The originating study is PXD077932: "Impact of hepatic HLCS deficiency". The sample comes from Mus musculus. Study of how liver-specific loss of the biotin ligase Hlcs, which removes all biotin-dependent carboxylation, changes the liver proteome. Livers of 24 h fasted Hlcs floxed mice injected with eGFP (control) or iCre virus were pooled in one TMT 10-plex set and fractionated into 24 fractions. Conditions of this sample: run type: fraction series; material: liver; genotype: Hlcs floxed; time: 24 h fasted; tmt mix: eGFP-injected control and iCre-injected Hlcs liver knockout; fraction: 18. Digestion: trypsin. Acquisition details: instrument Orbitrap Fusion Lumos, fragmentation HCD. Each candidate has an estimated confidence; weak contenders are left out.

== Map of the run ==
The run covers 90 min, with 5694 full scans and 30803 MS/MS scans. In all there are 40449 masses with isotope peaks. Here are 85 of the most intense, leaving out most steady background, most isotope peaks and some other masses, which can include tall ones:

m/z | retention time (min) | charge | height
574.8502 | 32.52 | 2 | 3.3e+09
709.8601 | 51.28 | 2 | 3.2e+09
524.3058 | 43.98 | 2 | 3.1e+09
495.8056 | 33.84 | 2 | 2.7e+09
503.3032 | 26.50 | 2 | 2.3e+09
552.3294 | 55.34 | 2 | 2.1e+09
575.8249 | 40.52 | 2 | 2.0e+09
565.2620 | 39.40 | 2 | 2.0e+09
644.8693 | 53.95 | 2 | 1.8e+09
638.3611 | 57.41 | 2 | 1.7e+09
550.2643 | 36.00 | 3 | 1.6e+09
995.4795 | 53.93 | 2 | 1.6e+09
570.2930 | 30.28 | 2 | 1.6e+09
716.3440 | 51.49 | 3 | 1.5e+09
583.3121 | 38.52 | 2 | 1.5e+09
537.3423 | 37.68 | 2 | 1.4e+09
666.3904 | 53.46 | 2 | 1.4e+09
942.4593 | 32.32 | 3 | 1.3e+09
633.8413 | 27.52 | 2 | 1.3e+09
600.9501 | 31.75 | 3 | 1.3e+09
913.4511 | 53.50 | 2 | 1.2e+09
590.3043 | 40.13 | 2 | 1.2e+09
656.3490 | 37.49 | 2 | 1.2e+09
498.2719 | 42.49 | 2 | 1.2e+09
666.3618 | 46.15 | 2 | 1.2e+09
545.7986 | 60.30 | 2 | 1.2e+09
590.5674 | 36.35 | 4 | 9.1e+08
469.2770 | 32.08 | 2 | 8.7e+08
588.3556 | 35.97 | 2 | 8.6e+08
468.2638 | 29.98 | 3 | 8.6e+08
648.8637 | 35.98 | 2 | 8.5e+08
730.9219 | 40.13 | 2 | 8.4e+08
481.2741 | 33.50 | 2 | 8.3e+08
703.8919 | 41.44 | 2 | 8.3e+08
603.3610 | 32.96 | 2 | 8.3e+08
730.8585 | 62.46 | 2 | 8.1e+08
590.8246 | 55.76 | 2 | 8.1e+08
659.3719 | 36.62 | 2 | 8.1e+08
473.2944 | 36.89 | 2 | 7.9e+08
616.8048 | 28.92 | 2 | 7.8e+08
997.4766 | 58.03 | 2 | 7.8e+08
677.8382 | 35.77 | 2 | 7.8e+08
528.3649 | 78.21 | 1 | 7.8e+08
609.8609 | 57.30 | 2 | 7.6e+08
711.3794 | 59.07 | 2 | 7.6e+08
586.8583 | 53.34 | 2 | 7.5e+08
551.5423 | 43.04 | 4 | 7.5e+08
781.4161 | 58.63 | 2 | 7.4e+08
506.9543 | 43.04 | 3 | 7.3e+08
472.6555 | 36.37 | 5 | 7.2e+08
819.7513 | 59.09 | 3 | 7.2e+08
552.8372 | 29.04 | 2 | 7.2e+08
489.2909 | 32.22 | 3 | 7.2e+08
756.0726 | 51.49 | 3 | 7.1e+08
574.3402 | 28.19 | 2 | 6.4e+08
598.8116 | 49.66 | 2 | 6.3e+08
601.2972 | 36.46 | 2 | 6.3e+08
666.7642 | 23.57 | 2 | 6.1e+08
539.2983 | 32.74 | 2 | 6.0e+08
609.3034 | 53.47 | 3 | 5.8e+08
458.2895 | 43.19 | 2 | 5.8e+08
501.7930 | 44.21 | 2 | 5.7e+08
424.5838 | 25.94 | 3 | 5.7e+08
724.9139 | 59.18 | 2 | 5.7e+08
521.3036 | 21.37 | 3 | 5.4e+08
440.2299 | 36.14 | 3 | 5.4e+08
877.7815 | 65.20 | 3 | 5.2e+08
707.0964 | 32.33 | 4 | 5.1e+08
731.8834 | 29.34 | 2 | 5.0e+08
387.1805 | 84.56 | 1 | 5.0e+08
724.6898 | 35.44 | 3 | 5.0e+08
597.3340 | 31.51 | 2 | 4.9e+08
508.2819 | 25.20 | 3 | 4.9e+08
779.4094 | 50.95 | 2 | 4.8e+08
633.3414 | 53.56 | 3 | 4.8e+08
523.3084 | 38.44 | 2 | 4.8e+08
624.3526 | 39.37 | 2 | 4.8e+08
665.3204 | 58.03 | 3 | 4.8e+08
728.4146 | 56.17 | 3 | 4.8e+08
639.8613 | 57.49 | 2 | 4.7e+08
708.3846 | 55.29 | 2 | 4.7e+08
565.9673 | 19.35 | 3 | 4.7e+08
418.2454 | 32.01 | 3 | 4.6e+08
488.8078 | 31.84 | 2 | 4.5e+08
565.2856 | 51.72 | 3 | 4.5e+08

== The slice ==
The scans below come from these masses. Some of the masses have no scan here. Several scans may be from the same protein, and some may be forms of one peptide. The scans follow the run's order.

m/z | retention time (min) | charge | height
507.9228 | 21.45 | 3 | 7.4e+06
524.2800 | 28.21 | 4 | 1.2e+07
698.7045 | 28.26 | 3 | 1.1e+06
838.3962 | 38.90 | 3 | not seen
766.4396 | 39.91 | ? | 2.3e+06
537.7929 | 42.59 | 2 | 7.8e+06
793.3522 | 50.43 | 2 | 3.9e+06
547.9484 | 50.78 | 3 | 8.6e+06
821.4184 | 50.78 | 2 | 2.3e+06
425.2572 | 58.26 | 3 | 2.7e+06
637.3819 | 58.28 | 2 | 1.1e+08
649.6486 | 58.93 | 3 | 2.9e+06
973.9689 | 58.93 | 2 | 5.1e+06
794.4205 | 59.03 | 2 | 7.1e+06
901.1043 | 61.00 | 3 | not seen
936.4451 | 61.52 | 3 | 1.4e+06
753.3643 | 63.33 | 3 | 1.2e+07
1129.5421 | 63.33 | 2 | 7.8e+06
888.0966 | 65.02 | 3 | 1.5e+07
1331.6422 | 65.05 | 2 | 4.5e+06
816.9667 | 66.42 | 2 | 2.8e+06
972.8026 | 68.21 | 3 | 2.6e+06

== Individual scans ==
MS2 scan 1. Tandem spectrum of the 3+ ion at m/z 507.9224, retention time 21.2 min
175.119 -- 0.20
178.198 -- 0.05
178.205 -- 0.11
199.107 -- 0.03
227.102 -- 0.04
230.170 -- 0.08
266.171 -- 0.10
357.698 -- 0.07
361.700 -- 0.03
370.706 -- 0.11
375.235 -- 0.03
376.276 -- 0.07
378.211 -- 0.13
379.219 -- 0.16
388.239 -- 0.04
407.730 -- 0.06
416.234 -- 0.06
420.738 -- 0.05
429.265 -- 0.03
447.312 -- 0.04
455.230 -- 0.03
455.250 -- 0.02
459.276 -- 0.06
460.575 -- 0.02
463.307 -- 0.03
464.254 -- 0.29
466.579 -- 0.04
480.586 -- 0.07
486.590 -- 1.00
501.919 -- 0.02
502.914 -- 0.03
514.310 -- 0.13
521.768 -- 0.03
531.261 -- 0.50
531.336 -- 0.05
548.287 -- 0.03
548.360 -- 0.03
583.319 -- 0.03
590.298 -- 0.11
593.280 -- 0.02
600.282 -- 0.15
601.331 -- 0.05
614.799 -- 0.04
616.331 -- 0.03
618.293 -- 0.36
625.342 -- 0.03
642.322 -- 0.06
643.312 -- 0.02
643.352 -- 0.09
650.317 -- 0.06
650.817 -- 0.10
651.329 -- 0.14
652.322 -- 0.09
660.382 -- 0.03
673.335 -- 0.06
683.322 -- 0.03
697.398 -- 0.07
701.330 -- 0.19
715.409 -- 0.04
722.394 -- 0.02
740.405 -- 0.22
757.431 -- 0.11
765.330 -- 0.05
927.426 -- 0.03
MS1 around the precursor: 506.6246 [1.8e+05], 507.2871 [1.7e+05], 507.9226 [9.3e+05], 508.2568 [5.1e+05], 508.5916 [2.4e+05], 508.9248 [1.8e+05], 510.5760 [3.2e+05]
First choice: (+229.16)-GEDSM(+15.99)PESLRR
Match confidence: 0.99
Other candidates: n/a
Annotated peaks: 175.119 y1, 230.170 whole tag, 266.171 y4^2, 370.706 y6-17^2, 379.219 y6^2, 388.239 a2, 416.234 b2, 486.590 p-64^3, 501.919 p-18^3, 514.310 y4-17, 531.261 b3, 531.336 y4, 583.319 internal-PESLR, 590.298 a4, 600.282 b4-18, 618.293 b4, 643.352 y5-17, 660.382 y5, 701.330 b5-64, 740.405 y6-17, 757.431 y6, 765.330 b5, 927.426 b7-64

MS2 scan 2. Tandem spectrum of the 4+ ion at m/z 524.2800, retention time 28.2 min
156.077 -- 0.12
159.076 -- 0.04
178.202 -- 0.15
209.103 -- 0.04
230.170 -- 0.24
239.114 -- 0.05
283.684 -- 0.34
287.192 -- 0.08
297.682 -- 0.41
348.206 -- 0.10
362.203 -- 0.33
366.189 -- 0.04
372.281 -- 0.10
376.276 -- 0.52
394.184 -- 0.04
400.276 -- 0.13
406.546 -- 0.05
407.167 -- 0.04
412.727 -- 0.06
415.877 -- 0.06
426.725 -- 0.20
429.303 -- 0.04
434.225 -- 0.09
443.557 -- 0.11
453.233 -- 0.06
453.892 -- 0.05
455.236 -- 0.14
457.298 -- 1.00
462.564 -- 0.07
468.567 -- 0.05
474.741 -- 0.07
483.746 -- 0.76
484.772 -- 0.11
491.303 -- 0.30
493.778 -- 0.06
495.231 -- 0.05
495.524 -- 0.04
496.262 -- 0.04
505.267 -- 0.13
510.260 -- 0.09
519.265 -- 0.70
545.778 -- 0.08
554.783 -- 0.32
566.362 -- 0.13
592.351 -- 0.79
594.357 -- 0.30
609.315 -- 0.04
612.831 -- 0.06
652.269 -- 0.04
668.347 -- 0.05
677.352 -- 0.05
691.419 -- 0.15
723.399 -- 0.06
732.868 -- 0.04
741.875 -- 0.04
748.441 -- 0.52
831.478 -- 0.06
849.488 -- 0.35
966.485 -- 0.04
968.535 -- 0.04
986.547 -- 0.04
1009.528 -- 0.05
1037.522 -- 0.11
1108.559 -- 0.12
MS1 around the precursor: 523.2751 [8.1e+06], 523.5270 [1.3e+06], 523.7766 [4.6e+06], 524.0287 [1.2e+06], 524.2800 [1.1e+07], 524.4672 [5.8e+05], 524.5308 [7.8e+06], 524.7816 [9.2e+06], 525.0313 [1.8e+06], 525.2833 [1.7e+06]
First choice: (+229.16)-GIGHEEGGAAHTGVTDK(+229.16)
Match confidence: 0.99
Other candidates: n/a
Annotated peaks: 159.076 internal-TG, 209.103 internal-AH, 230.170 whole tag, 239.114 internal-HT, 287.192 b1, 297.682 b4^2, 362.203 b5^2, 372.281 a2, 376.276 y1, 400.276 b2, 415.877 b11^3, 426.725 b6^2, 429.303 a3, 455.236 b7^2, 457.298 b3, 468.567 b13^3, 474.741 b8-18^2, 483.746 b8^2, 484.772 y7-18^2, 491.303 y2, 493.778 y7^2, 510.260 b9-18^2, 519.265 b9^2, 545.778 b10-18^2, 554.783 b10^2, 566.362 a4, 592.351 y3, 594.357 b4, 612.831 y11-18^2, 677.352 y12-18^2, 691.419 y4, 723.399 b5, 741.875 y13-18^2, 748.441 y5, 831.478 y6-18, 849.488 y6, 966.485 b8, 968.535 y7-18, 986.547 y7, 1009.528 a9, 1037.522 b9, 1108.559 b10

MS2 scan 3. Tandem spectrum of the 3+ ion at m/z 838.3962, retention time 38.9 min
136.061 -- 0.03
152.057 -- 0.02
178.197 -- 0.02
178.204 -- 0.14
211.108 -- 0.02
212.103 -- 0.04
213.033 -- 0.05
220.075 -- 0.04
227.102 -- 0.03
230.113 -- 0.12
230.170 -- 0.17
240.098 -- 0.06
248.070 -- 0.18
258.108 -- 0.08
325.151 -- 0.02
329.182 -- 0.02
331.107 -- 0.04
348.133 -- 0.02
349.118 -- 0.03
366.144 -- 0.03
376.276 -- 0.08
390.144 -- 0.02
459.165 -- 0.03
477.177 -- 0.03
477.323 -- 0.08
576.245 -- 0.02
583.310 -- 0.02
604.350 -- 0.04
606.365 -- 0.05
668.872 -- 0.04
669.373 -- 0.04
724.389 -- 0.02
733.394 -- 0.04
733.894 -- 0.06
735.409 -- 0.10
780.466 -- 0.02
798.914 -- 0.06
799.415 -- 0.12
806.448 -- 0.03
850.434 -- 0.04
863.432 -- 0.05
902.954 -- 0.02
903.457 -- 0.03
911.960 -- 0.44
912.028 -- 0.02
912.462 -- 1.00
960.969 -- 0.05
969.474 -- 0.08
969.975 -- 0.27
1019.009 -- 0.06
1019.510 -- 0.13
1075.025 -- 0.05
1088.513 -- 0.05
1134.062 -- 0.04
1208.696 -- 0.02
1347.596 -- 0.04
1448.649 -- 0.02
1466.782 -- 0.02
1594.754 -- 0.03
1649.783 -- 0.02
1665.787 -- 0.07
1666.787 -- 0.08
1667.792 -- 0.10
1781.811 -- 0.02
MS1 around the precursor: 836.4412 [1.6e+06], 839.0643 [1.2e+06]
First choice: SC(+57.02)TQVDPEMEEK(+229.16)DEETK(+229.16)
Match confidence: 0.99
Other candidates: n/a
Annotated peaks: 220.075 a2, 230.170 whole tag, 248.070 b2, 329.182 internal-TQV, 331.107 b3-18, 349.118 b3, 376.276 y1, 390.144 internal-C(+57.02)TQ, 459.165 b4-18, 477.177 b4, 477.323 y2, 576.245 b5, 604.350 y6^2, 606.365 y3, 668.872 y7^2, 669.373 y7^2 13C, 724.389 y8-18^2, 733.394 y8^2, 733.894 y8^2 13C, 735.409 y4, 798.914 y9^2, 850.434 y5, 863.432 y10^2, 902.954 y11-18^2, 903.457 y11-18^2 13C, 911.960 y11^2, 960.969 y12-17^2, 969.474 y12^2, 1019.009 y13^2, 1019.510 y13^2 13C

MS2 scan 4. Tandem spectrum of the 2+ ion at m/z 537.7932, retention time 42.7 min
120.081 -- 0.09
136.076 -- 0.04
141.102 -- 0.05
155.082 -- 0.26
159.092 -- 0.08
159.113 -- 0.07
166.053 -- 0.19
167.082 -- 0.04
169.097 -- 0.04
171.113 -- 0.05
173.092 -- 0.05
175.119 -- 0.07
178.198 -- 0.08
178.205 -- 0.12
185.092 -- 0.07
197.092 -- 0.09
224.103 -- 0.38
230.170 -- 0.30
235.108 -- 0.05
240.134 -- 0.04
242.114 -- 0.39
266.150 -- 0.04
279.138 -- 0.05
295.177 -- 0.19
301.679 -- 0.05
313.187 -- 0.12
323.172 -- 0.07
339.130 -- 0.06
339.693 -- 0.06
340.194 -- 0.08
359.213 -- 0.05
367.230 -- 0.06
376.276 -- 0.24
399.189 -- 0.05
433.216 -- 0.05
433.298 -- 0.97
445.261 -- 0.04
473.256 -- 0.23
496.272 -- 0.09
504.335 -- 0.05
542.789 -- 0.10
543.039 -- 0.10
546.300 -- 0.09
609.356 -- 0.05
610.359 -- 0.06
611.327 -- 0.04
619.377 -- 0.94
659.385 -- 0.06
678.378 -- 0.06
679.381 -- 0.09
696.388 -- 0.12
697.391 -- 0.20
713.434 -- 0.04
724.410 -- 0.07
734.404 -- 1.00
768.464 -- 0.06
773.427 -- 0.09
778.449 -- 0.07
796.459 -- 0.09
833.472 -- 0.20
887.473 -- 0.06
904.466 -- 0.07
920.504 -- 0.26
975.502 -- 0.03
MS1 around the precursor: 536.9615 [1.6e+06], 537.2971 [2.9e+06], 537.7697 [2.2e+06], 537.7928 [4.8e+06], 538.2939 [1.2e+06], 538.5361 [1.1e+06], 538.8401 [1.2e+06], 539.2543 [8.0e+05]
First choice: GPSVDWGK(+229.16)
Match confidence: 0.99
Other candidates: n/a
Annotated peaks: 155.082 b2, 159.092 Imm-W, 167.082 internal-PS-18, 185.092 internal-PS, 224.103 b3-18, 230.170 whole tag, 242.114 b3, 323.172 b4-18, 376.276 y1, 399.189 internal-PSVD, 433.298 y2, 619.377 y3, 734.404 y4, 833.472 y5, 920.504 y6

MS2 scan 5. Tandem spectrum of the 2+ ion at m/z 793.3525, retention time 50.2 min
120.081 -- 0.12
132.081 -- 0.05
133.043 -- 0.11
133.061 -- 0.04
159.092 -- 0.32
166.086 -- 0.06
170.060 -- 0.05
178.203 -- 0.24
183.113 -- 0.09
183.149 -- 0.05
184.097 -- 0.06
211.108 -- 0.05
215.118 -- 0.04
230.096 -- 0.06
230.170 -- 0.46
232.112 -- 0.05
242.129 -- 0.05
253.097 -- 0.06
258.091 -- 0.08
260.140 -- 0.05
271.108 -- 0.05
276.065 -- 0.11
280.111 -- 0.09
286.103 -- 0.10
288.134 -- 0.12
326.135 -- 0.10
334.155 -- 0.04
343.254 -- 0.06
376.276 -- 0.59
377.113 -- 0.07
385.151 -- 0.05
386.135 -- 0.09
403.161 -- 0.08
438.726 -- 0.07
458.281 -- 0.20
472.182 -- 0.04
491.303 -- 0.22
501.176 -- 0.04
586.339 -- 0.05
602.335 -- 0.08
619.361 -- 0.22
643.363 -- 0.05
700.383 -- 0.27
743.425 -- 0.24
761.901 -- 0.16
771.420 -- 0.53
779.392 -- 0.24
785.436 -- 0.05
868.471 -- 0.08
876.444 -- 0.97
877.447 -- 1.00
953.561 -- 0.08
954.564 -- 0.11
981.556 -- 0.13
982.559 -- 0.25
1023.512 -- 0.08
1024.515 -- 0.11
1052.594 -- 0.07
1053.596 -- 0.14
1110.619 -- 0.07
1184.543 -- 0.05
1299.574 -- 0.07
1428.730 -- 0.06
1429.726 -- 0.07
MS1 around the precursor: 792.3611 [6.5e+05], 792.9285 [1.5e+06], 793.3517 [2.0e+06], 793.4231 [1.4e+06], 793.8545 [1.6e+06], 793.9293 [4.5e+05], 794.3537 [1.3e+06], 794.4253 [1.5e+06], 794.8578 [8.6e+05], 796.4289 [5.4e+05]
First choice: WTDC(+57.02)FPC(+57.02)QDK(+229.16)
Match confidence: 0.99
Other candidates: n/a
Annotated peaks: 120.081 Imm-F, 133.043 Imm-C(cam), 159.092 Imm-W, 230.170 whole tag, 260.140 a2, 288.134 b2, 376.276 y1, 377.113 internal-TDC(+57.02), 385.151 b3-18, 403.161 b3, 438.726 y5^2, 491.303 y2, 501.176 internal-PC(+57.02)QD, 602.335 y3-17, 619.361 y3, 779.392 y4, 876.444 y5, 877.447 y5 13C, 1023.512 y6

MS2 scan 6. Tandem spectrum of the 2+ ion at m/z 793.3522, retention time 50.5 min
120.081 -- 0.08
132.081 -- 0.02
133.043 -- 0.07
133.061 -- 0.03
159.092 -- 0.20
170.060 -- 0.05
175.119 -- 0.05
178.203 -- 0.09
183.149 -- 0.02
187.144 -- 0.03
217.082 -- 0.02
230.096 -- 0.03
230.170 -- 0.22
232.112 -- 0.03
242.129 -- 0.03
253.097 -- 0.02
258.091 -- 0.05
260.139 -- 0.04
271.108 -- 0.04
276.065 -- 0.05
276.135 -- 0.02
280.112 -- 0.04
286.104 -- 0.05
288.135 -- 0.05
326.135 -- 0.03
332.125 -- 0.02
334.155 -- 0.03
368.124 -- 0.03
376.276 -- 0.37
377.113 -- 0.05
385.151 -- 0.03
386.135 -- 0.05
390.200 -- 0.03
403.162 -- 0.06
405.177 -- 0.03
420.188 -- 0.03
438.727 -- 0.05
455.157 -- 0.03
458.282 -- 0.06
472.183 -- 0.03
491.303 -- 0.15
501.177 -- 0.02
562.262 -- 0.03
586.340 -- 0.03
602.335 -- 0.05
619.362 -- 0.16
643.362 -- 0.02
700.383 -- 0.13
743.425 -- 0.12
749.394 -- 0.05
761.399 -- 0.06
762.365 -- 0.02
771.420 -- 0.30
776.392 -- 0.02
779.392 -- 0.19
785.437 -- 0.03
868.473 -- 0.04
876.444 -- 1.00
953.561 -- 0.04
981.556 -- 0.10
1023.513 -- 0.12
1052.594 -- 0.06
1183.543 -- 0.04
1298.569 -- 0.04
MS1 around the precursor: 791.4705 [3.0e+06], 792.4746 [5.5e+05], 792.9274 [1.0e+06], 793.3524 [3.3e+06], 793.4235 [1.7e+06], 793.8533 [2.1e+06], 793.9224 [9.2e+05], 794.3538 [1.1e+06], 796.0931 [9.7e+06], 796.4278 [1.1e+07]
The same precursor as scan 5 and at about the same time. Shared peaks include scan 5's b3, y1, y2, y3, y4, y5, y5^2 and y6.
First choice: WTDC(+57.02)FPC(+57.02)QDK(+229.16)
Match confidence: 0.99
Other candidates: n/a
Annotated peaks: 120.081 Imm-F, 133.043 Imm-C(cam), 159.092 Imm-W, 217.082 internal-TD, 230.096 internal-PC(+57.02)-28, 230.170 whole tag, 258.091 internal-PC(+57.02), 260.139 a2, 276.065 internal-DC(+57.02), 288.135 b2, 376.276 y1, 377.113 internal-TDC(+57.02), 385.151 b3-18, 403.162 b3, 438.727 y5^2, 491.303 y2, 501.177 internal-PC(+57.02)QD, 602.335 y3-17, 619.362 y3, 762.365 y4-17, 779.392 y4, 876.444 y5, 1023.513 y6, 1183.543 y7, 1298.569 y8

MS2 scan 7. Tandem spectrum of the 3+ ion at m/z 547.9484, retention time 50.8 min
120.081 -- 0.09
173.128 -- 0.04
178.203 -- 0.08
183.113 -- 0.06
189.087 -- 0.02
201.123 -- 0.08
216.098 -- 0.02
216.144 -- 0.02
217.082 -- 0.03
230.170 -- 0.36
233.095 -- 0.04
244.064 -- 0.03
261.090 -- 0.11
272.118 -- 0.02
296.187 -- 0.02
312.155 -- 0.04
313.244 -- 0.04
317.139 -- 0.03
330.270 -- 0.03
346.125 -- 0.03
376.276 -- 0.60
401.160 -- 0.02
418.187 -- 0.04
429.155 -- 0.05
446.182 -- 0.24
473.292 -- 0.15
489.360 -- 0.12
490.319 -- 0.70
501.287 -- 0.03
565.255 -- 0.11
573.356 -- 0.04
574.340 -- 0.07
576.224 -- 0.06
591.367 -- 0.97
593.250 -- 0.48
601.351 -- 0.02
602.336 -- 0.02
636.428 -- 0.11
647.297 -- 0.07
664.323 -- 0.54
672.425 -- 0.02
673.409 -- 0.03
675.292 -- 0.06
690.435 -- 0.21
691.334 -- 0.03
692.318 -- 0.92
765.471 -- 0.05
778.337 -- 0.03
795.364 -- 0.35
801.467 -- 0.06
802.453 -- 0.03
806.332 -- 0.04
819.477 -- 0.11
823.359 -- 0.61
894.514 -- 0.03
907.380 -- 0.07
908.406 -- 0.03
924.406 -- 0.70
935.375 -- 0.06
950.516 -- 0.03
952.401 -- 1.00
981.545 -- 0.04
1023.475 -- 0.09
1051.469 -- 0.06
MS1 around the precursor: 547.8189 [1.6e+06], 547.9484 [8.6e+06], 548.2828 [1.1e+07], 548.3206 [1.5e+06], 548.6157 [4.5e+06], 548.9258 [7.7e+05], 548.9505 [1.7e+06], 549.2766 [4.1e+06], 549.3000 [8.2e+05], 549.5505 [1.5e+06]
First choice: RC(+57.02)EFVMEVTNK(+229.16)
Match confidence: 0.99
Other candidates: n/a
Annotated peaks: 120.081 Imm-F, 173.128 internal-VT-28, 183.113 internal-VT-18, 201.123 internal-VT, 216.098 internal-TN, 230.170 whole tag, 233.095 internal-ME-28, 261.090 internal-ME, 296.187 y3^2, 317.139 b2, 376.276 y1, 418.187 a3, 429.155 b3-17, 446.182 b3, 473.292 y2-17, 490.319 y2, 565.255 a4, 573.356 y3-18, 574.340 y3-17, 576.224 b4-17, 591.367 y3, 593.250 b4, 664.323 a5, 672.425 y4-18, 673.409 y4-17, 675.292 b5-17, 690.435 y4, 692.318 b5, 795.364 a6, 801.467 y5-18, 802.453 y5-17, 806.332 b6-17, 819.477 y5, 823.359 b6, 924.406 a7, 935.375 b7-17, 950.516 y6, 952.401 b7, 1023.475 a8, 1051.469 b8

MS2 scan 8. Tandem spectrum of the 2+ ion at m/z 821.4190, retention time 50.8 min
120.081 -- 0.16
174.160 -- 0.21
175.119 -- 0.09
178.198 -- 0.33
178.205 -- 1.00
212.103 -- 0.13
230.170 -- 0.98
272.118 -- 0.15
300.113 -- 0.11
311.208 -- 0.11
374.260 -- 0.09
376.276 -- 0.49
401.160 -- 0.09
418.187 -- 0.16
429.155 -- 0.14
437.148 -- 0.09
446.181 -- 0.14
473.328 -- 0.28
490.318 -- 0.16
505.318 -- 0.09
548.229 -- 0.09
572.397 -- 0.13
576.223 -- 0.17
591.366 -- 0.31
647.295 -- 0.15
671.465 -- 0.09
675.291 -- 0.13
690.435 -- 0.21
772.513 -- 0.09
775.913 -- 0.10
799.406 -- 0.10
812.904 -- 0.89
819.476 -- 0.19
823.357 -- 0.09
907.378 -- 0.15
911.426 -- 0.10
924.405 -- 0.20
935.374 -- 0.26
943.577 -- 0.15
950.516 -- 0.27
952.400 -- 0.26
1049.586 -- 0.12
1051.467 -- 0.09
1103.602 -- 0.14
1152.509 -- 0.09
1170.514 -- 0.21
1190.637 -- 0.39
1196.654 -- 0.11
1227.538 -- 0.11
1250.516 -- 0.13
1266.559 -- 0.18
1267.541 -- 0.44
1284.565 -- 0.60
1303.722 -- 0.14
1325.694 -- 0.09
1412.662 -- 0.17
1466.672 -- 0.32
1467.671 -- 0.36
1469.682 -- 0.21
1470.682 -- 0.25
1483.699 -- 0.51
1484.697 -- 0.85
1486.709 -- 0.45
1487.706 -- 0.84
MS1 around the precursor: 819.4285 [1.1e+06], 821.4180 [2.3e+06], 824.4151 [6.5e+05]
The same neutral mass as scan 7, at another charge and at about the same time. Recurring here: scan 7's b7, b8, y1, y2, y3, y4, y5 and y6.
First choice: RC(+57.02)EFVMEVTNK(+229.16)
Match confidence: 0.99
Other candidates: n/a
Annotated peaks: 120.081 Imm-F, 230.170 whole tag, 300.113 b2-17, 376.276 y1, 418.187 a3, 429.155 b3-17, 437.148 internal-C(+57.02)EF, 446.181 b3, 490.318 y2, 576.223 b4-17, 591.366 y3, 675.291 b5-17, 690.435 y4, 812.904 p-17^2, 819.476 y5, 823.357 b6, 924.405 a7, 935.374 b7-17, 950.516 y6, 952.400 b7, 1049.586 y7, 1051.467 b8, 1152.509 b9, 1196.654 y8, 1266.559 b10, 1325.694 y9

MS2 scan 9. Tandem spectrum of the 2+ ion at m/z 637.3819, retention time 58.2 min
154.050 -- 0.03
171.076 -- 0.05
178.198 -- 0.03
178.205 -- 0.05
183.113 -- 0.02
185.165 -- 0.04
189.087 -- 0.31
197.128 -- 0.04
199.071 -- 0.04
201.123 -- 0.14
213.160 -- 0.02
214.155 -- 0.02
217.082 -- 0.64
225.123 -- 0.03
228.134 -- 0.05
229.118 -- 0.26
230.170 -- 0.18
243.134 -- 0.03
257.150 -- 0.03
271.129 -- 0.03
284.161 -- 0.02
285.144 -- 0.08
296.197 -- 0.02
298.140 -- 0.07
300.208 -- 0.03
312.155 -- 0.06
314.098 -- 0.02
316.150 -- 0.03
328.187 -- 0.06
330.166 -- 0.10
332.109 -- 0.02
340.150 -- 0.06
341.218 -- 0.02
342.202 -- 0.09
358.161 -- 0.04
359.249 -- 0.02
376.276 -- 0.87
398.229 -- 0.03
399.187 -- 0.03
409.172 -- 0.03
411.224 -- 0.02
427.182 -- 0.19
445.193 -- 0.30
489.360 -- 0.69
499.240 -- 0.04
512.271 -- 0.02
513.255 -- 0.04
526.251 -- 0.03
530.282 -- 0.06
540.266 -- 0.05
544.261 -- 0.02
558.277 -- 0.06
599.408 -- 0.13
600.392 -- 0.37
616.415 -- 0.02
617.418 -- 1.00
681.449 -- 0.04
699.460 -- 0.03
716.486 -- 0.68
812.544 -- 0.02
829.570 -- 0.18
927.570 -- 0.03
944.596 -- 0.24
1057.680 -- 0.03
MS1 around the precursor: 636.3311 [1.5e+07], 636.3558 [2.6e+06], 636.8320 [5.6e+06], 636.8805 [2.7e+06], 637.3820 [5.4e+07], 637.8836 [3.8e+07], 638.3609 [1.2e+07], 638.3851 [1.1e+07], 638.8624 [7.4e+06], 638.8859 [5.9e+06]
First choice: SEIDLVQIK(+229.16)
Match confidence: 0.99
Other candidates: n/a
Annotated peaks: 185.165 internal-LV-28, 189.087 a2, 199.071 b2-18, 201.123 internal-ID-28, 213.160 internal-LV, 217.082 b2, 225.123 internal-EI-18, 228.134 internal-VQ, 229.118 internal-ID, 230.170 whole tag, 243.134 internal-EI, 312.155 b3-18, 328.187 internal-DLV, 330.166 b3, 340.150 internal-EID-18, 341.218 internal-LVQ, 342.202 internal-IDL, 358.161 internal-EID, 359.249 y1-17, 376.276 y1, 427.182 b4-18, 445.193 b4, 489.360 y2, 530.282 a5, 540.266 b5-18, 558.277 b5, 599.408 y3-18, 600.392 y3-17, 617.418 y3, 699.460 y4-17, 716.486 y4, 812.544 y5-17, 829.570 y5, 927.570 y6-17, 944.596 y6, 1057.680 y7

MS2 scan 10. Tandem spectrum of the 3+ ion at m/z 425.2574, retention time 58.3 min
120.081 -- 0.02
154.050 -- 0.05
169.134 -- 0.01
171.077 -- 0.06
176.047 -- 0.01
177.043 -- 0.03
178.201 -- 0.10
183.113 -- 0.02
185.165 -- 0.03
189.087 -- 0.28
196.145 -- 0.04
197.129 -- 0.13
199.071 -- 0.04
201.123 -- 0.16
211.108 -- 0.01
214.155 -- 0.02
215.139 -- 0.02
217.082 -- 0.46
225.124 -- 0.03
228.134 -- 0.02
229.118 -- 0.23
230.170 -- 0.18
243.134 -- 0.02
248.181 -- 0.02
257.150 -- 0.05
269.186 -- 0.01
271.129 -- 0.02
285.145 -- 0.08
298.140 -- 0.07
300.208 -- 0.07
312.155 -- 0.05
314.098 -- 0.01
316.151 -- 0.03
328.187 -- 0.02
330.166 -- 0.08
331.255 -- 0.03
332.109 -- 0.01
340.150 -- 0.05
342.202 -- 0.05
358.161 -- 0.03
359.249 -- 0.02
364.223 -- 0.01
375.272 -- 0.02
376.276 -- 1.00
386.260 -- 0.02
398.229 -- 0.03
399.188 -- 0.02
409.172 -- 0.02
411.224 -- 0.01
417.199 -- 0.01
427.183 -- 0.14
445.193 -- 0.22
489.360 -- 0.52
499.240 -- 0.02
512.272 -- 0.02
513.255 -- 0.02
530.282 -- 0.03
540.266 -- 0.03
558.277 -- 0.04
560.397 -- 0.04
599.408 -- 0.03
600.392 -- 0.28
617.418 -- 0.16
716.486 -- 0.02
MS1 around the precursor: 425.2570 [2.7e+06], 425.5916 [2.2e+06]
Same neutral mass as scan 9, at another charge and at about the same time. The peaks in common include scan 9's b2, b3, b4, b5, y1, y2, y3 and y4.
First choice: SEIDLVQIK(+229.16)
Match confidence: 0.99
Other candidates: n/a
Annotated peaks: 189.087 a2, 199.071 b2-18, 201.123 internal-ID-28, 215.139 internal-EI-28, 217.082 b2, 225.124 internal-EI-18, 228.134 internal-VQ, 229.118 internal-ID, 230.170 whole tag, 243.134 internal-EI, 312.155 b3-18, 328.187 internal-DLV, 330.166 b3, 340.150 internal-EID-18, 342.202 internal-IDL, 358.161 internal-EID, 359.249 y1-17, 376.276 y1, 417.199 a4, 427.183 b4-18, 445.193 b4, 489.360 y2, 530.282 a5, 540.266 b5-18, 558.277 b5, 599.408 y3-18, 600.392 y3-17, 617.418 y3, 716.486 y4

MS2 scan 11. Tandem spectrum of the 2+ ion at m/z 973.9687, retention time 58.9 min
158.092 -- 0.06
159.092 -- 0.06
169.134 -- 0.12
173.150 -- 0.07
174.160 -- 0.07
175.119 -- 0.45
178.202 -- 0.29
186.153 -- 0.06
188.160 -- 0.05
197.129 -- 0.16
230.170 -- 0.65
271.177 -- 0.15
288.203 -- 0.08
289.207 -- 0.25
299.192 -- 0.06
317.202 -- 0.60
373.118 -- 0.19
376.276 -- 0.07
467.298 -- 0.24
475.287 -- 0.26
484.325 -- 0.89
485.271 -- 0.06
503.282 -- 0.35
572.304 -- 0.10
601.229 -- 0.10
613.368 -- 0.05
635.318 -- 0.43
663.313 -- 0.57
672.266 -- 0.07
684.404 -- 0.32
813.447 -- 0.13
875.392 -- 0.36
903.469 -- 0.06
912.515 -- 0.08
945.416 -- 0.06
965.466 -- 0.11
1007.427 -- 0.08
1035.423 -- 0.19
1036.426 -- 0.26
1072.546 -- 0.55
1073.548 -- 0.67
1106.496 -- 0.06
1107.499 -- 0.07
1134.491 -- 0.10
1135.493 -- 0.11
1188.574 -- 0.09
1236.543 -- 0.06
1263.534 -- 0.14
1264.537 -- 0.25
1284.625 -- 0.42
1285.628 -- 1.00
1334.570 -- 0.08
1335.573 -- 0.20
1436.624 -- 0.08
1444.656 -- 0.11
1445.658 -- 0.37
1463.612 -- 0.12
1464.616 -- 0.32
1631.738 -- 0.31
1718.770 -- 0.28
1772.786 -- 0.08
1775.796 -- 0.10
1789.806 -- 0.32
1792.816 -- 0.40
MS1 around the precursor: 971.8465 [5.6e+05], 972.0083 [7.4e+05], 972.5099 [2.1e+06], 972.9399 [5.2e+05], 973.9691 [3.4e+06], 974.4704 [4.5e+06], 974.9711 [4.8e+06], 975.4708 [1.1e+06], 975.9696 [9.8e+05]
First choice: (+229.16)-SWC(+57.02)PDC(+57.02)VEAEPVIR
Match confidence: 0.99
Other candidates: n/a
Annotated peaks: 158.092 y1-17, 159.092 Imm-W, 169.134 internal-PV-28, 175.119 y1, 197.129 internal-PV, 230.170 whole tag, 271.177 y2-17, 288.203 y2, 289.207 a1, 317.202 b1, 373.118 internal-C(+57.02)PD, 467.298 y4-17, 475.287 a2, 484.325 y4, 485.271 b2-18, 503.282 b2, 601.229 internal-PDC(+57.02)VE, 613.368 y5, 635.318 a3, 663.313 b3, 672.266 internal-PDC(+57.02)VEA, 684.404 y6, 813.447 y7, 875.392 b5, 912.515 y8, 1007.427 a6, 1035.423 b6, 1072.546 y9, 1073.548 y9 13C, 1106.496 a7, 1107.499 a7 13C, 1134.491 b7, 1135.493 b7 13C, 1263.534 b8, 1284.625 y11, 1334.570 b9, 1444.656 y12, 1463.612 b10

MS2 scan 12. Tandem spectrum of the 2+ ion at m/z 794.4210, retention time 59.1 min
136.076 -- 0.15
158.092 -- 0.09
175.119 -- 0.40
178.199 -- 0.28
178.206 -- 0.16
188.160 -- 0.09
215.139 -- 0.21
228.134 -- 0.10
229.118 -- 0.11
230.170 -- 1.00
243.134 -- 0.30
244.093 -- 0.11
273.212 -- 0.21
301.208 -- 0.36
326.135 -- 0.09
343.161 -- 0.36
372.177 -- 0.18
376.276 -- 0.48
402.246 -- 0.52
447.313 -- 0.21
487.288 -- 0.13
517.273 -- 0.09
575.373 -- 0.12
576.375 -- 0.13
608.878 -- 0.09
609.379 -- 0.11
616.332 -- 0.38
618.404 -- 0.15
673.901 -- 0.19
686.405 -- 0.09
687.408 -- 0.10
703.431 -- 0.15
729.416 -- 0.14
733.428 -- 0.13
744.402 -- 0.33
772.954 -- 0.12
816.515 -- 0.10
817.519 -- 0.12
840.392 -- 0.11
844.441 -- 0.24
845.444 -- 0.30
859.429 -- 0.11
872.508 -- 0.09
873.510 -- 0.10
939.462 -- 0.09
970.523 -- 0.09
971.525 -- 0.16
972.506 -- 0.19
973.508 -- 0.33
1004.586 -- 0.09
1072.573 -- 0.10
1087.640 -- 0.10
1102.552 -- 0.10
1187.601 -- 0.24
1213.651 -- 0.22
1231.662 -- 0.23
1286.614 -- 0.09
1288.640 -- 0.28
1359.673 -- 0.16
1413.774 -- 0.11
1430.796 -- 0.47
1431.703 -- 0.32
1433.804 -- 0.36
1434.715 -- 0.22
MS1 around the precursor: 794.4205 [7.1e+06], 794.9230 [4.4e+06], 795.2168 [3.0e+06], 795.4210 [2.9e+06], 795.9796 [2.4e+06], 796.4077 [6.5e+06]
First choice: (+229.16)-AWEIDQVDQVR
Match confidence: 0.99
Other candidates: n/a
Annotated peaks: 158.092 y1-17, 175.119 y1, 230.170 whole tag, 273.212 a1, 301.208 b1, 343.161 internal-DQV, 402.246 y3, 487.288 b2, 517.273 y4, 616.332 b3, 729.416 b4, 744.402 y6, 844.441 b5, 859.429 y7, 972.506 b6

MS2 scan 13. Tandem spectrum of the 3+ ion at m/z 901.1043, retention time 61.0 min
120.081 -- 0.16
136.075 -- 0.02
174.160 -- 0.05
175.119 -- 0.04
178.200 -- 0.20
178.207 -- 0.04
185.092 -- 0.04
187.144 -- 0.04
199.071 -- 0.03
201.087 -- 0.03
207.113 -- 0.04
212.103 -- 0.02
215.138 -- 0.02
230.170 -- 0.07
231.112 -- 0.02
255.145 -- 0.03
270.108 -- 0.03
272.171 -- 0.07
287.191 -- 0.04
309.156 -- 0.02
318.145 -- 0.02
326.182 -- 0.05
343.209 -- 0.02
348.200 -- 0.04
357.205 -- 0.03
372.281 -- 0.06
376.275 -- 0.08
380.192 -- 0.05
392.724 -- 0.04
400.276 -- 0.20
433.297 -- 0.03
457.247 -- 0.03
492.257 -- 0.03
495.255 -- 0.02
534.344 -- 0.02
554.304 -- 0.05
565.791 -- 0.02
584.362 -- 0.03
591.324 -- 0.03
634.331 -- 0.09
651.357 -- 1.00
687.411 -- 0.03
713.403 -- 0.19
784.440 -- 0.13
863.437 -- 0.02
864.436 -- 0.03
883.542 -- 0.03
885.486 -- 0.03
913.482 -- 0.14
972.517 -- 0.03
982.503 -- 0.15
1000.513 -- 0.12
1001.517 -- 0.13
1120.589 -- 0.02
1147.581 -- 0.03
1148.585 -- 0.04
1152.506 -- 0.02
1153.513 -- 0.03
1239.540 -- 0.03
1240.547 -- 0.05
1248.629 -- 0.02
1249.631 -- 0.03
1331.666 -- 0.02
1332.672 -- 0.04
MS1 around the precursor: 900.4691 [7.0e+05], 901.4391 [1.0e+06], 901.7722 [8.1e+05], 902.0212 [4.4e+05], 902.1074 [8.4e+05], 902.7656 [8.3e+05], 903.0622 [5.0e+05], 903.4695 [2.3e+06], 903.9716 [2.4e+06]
First choice: (+229.16)-GIPSEAESFTTLSC(+57.02)EPDPPNAPR
Match confidence: 0.99
Other candidates: n/a
Annotated peaks: 120.081 Imm-F, 175.119 y1, 185.092 internal-PS, 187.144 internal-TL-28, 201.087 internal-EA, 212.103 internal-PN, 215.138 internal-TL, 230.170 whole tag, 255.145 y2-17, 272.171 y2, 287.191 b1, 309.156 internal-PPN, 326.182 y6^2, 343.209 y3, 372.281 a2, 380.192 internal-PPNA, 400.276 b2, 457.247 y4, 554.304 y5, 584.362 b4, 634.331 y6-17, 651.357 y6, 713.403 b5, 784.440 b6, 863.437 y8, 885.486 a7, 913.482 b7, 972.517 a8, 982.503 b8-18, 1000.513 b8, 1001.517 b8 13C, 1147.581 b9, 1148.585 b9 13C, 1152.506 y10, 1153.513 y10 13C, 1239.540 y11, 1248.629 b10, 1249.631 b10 13C, 1331.666 b11-18

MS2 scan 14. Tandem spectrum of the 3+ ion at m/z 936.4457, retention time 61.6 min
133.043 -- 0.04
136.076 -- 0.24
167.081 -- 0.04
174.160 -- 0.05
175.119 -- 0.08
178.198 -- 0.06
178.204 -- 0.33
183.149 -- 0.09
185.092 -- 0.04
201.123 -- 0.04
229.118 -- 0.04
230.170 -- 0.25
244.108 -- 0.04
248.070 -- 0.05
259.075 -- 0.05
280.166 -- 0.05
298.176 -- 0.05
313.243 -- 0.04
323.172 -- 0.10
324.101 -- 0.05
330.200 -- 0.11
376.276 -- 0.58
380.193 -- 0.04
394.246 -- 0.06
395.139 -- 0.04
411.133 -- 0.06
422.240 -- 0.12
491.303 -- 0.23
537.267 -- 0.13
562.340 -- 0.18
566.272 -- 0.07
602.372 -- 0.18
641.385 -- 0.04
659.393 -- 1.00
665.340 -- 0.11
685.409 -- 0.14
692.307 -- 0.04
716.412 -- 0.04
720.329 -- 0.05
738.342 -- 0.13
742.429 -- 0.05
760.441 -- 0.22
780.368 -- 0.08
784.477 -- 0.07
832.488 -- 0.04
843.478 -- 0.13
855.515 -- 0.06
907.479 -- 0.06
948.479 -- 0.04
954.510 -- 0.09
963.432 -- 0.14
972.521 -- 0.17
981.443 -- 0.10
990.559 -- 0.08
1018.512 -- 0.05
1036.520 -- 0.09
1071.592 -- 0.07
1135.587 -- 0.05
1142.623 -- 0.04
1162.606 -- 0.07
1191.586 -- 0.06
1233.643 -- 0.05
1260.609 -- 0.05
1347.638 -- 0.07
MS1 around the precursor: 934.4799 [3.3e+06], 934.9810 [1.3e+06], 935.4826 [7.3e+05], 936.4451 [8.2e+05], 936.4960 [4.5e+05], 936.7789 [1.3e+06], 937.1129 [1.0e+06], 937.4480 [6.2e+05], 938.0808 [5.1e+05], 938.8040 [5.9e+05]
First choice: WGPPQVDGGSPISC(+57.02)YAVEM(+15.99)TPADK(+229.16)
Match confidence: 0.99
Other candidates: n/a
Annotated peaks: 133.043 Imm-C(cam), 136.076 Imm-Y, 167.081 internal-SP-18, 185.092 internal-SP, 201.123 internal-IS, 229.118 internal-VE, 230.170 whole tag, 244.108 b2, 248.070 internal-SC(+57.02), 280.166 internal-SPI-18, 298.176 internal-SPI, 323.172 internal-PPQ, 324.101 internal-C(+57.02)Y, 330.200 y4^2, 376.276 y1, 380.193 internal-GPPQ, 395.139 internal-C(+57.02)YA, 411.133 internal-SC(+57.02)Y, 422.240 internal-PPQV, 491.303 y2, 537.267 internal-PPQVD, 562.340 y3, 566.272 b5, 641.385 y4-18, 659.393 y4, 665.340 b6, 692.307 internal-PISC(+57.02)YA, 742.429 y5-18, 760.441 y5, 780.368 b7, 843.478 y6-64, 907.479 y6, 963.432 b10-18, 972.521 y7-64, 981.443 b10, 1018.512 y7-18, 1036.520 y7, 1071.592 y8-64, 1135.587 y8, 1142.623 y9-64, 1191.586 b12, 1260.609 b13-18

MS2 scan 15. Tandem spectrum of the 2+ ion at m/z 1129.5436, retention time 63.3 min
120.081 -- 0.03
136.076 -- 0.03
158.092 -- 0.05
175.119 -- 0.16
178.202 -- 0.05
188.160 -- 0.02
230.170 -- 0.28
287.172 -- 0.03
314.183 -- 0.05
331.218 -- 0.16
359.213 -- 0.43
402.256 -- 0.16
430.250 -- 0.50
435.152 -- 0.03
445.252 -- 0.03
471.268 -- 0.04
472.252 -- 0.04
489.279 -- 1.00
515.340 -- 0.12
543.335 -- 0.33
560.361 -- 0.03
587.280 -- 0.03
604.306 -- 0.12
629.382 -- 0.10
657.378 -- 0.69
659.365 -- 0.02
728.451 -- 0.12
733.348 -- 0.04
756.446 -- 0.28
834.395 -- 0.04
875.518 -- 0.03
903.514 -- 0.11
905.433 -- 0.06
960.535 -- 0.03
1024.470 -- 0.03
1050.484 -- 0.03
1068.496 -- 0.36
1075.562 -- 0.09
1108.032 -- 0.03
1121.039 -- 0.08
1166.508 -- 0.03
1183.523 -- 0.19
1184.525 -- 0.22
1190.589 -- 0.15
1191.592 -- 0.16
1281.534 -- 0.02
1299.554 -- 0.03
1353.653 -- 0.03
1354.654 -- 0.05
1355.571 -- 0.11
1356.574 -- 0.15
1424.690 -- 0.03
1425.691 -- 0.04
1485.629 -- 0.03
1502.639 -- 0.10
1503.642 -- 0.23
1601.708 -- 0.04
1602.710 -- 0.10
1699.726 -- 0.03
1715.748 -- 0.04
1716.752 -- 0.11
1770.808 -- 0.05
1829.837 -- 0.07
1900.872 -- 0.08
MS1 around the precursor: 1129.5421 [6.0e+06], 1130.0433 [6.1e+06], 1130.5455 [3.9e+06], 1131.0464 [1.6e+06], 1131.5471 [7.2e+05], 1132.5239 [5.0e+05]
First choice: (+229.16)-EALNVFGDDYATEDGTGVR
Match confidence: 0.99
Other candidates: n/a
Annotated peaks: 120.081 Imm-F, 136.076 Imm-Y, 158.092 y1-17, 175.119 y1, 230.170 whole tag, 314.183 y3-17, 331.218 a1, 359.213 b1, 402.256 a2, 430.250 b2, 435.152 internal-FGDD, 471.268 y5-18, 472.252 y5-17, 489.279 y5, 515.340 a3, 543.335 b3, 587.280 y6-17, 604.306 y6, 629.382 a4, 657.378 b4, 728.451 a5, 733.348 y7, 756.446 b5, 834.395 y8, 875.518 a6, 903.514 b6, 905.433 y9, 960.535 b7, 1050.484 y10-18, 1068.496 y10, 1075.562 b8, 1121.039 p-17^2, 1183.523 y11, 1184.525 y11 13C, 1190.589 b9, 1191.592 b9 13C, 1281.534 y12-17, 1353.653 b10, 1354.654 b10 13C, 1355.571 y13, 1356.574 y13 13C, 1424.690 b11, 1425.691 b11 13C, 1502.639 y14, 1601.708 y15, 1715.748 y16

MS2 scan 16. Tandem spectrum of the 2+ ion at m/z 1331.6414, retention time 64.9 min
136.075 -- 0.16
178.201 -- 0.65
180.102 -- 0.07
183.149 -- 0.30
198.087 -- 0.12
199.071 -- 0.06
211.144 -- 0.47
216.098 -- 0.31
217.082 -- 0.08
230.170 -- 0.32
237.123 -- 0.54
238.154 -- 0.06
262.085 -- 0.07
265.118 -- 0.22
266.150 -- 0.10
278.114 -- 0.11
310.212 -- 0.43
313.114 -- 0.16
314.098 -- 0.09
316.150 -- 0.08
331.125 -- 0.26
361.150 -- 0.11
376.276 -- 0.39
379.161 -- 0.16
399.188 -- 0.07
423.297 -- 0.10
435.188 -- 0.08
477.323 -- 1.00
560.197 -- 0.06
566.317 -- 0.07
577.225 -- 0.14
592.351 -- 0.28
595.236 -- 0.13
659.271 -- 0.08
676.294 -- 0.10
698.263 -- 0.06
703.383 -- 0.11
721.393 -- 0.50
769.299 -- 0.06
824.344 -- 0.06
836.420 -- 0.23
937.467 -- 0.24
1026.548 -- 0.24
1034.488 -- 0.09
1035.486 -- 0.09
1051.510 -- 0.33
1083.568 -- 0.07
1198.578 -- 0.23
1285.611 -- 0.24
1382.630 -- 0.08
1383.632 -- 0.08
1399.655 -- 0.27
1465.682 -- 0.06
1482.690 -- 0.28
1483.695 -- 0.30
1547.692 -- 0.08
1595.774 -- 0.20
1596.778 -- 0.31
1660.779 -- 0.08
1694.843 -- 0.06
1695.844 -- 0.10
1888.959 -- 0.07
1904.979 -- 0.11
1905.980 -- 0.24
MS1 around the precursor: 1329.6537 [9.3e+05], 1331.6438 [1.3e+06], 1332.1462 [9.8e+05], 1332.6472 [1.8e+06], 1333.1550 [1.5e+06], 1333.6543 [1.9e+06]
First choice: TYNTDVPLVLM(+15.99)NSFNTDEDTK(+229.16)
Match confidence: 0.98
Other candidates: n/a
Annotated peaks: 136.075 Imm-Y, 183.149 internal-PL-28, 198.087 internal-NT-18, 199.071 internal-TD-18, 211.144 internal-PL, 216.098 internal-NT, 217.082 internal-TD, 230.170 whole tag, 237.123 a2, 262.085 internal-M(+15.99)N, 265.118 b2, 278.114 internal-YN, 310.212 internal-VPL, 313.114 internal-NTD-18, 316.150 internal-TDV, 331.125 internal-NTD, 361.150 b3-18, 376.276 y1, 379.161 b3, 423.297 internal-PLVL, 477.323 y2, 577.225 b5-18, 592.351 y3, 595.236 b5, 676.294 b6-18, 703.383 y4-18, 721.393 y4, 836.420 y5, 937.467 y6, 1034.488 y7-17, 1035.486 y7-17 13C, 1051.510 y7, 1198.578 y8, 1285.611 y9, 1382.630 y10-17, 1383.632 y10-17 13C, 1399.655 y10, 1482.690 y11-64, 1483.695 y11-64 13C, 1595.774 y12-64, 1596.778 y12-64 13C, 1694.843 y13-64, 1695.844 y13-64 13C, 1904.979 y15-64, 1905.980 y15-64 13C

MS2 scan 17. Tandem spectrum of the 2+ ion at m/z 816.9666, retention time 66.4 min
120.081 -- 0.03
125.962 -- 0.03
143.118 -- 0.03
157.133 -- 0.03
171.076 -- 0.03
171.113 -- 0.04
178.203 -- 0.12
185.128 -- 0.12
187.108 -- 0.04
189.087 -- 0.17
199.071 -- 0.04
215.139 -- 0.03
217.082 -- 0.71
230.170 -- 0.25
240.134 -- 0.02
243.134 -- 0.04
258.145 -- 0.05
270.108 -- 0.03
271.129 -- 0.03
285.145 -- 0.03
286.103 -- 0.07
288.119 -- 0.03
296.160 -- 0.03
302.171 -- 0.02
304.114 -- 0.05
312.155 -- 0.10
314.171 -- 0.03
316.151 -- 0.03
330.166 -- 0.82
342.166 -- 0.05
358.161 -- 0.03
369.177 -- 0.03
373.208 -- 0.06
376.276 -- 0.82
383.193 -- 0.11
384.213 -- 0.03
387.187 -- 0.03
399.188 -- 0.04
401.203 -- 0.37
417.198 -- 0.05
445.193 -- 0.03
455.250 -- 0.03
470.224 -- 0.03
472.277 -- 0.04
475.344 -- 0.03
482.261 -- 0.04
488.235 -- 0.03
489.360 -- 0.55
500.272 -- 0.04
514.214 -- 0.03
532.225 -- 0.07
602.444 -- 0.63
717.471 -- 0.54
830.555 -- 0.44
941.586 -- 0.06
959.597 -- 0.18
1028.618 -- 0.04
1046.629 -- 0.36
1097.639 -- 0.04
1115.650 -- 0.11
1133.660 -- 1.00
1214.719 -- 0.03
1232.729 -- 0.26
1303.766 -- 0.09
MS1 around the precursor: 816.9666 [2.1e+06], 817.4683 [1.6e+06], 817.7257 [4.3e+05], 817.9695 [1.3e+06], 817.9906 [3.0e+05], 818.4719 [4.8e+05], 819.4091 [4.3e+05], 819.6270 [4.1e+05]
First choice: SELAVSSELDLLK(+229.16)
Match confidence: 0.99
Other candidates: n/a
Annotated peaks: 143.118 internal-AV-28, 157.133 internal-LA-28, 171.113 internal-AV, 185.128 internal-LA, 187.108 internal-VS, 189.087 a2, 199.071 b2-18, 215.139 internal-EL-28, 217.082 b2, 230.170 whole tag, 240.134 internal-AVS-18, 243.134 internal-EL, 258.145 internal-AVS, 286.103 internal-SSE-18, 296.160 internal-ELA-18, 302.171 a3, 304.114 internal-SSE, 312.155 b3-18, 314.171 internal-ELA, 330.166 b3, 358.161 internal-ELD, 373.208 a4, 376.276 y1, 383.193 b4-18, 401.203 b4, 417.198 internal-SSEL, 445.193 internal-SELD, 472.277 a5, 482.261 b5-18, 489.360 y2, 500.272 b5, 602.444 y3, 717.471 y4, 830.555 y5, 941.586 y6-18, 959.597 y6, 1028.618 y7-18, 1046.629 y7, 1115.650 y8-18, 1133.660 y8, 1214.719 y9-18, 1232.729 y9, 1303.766 y10

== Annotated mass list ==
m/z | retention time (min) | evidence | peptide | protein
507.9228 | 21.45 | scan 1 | (+229.16)-GEDSM(+15.99)PESLRR | Gale
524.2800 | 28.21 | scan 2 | (+229.16)-GIGHEEGGAAHTGVTDK(+229.16) | Iigp1c
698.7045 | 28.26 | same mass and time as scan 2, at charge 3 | (+229.16)-GIGHEEGGAAHTGVTDK(+229.16) | Iigp1c
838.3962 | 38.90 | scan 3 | SC(+57.02)TQVDPEMEEK(+229.16)DEETK(+229.16) | Fndc3a
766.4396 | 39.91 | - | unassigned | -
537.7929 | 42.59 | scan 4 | GPSVDWGK(+229.16) | Ugp2
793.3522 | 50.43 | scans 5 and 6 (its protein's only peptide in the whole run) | WTDC(+57.02)FPC(+57.02)QDK(+229.16) | C8a (rests on one peptide)
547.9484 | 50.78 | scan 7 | RC(+57.02)EFVMEVTNK(+229.16) | Ugp2
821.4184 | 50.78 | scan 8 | RC(+57.02)EFVMEVTNK(+229.16) | Ugp2
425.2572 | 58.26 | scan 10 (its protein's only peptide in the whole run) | SEIDLVQIK(+229.16) | Anxa7 (rests on one peptide)
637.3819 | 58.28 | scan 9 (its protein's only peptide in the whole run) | SEIDLVQIK(+229.16) | Anxa7 (rests on one peptide)
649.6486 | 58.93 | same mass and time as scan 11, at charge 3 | (+229.16)-SWC(+57.02)PDC(+57.02)VEAEPVIR | Txndc17
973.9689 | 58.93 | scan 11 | (+229.16)-SWC(+57.02)PDC(+57.02)VEAEPVIR | Txndc17
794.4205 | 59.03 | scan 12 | (+229.16)-AWEIDQVDQVR | Iigp1c
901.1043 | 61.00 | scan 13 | (+229.16)-GIPSEAESFTTLSC(+57.02)EPDPPNAPR | Fndc3a
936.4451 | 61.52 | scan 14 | WGPPQVDGGSPISC(+57.02)YAVEM(+15.99)TPADK(+229.16) | Fndc3a
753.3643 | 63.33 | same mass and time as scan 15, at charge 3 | (+229.16)-EALNVFGDDYATEDGTGVR | Gale
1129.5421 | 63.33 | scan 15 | (+229.16)-EALNVFGDDYATEDGTGVR | Gale
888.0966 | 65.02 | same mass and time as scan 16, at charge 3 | TYNTDVPLVLM(+15.99)NSFNTDEDTK(+229.16) | Ugp2
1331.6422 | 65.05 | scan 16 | TYNTDVPLVLM(+15.99)NSFNTDEDTK(+229.16) | Ugp2
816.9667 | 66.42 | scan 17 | SELAVSSELDLLK(+229.16) | Lgals3bp
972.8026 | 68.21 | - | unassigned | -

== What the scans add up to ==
- Scans 1 and 15: 2 peptides of UDP-glucose 4-epimerase (Gale, Q8R059). These scans cover residues 40-50 and 220-238 of its 347 residues.
- Scans 2 and 12: 2 peptides of Interferon inducible GTPase 1C (Iigp1c, Q3UED7). These scans cover residues 90-106 and 326-336 of its 406 residues.
- Scans 3, 13 and 14: 3 peptides of Fibronectin type-III domain-containing protein 3A (Fndc3a, Q8BX90). These scans cover residues 244-260, 356-378 and 683-706 of its 1198 residues.
- Scans 4, 7, 8 and 16: 3 peptides of UTP--glucose-1-phosphate uridylyltransferase (Ugp2, Q91ZJ5). These scans cover residues 70-77, 152-172 and 275-285 of its 508 residues.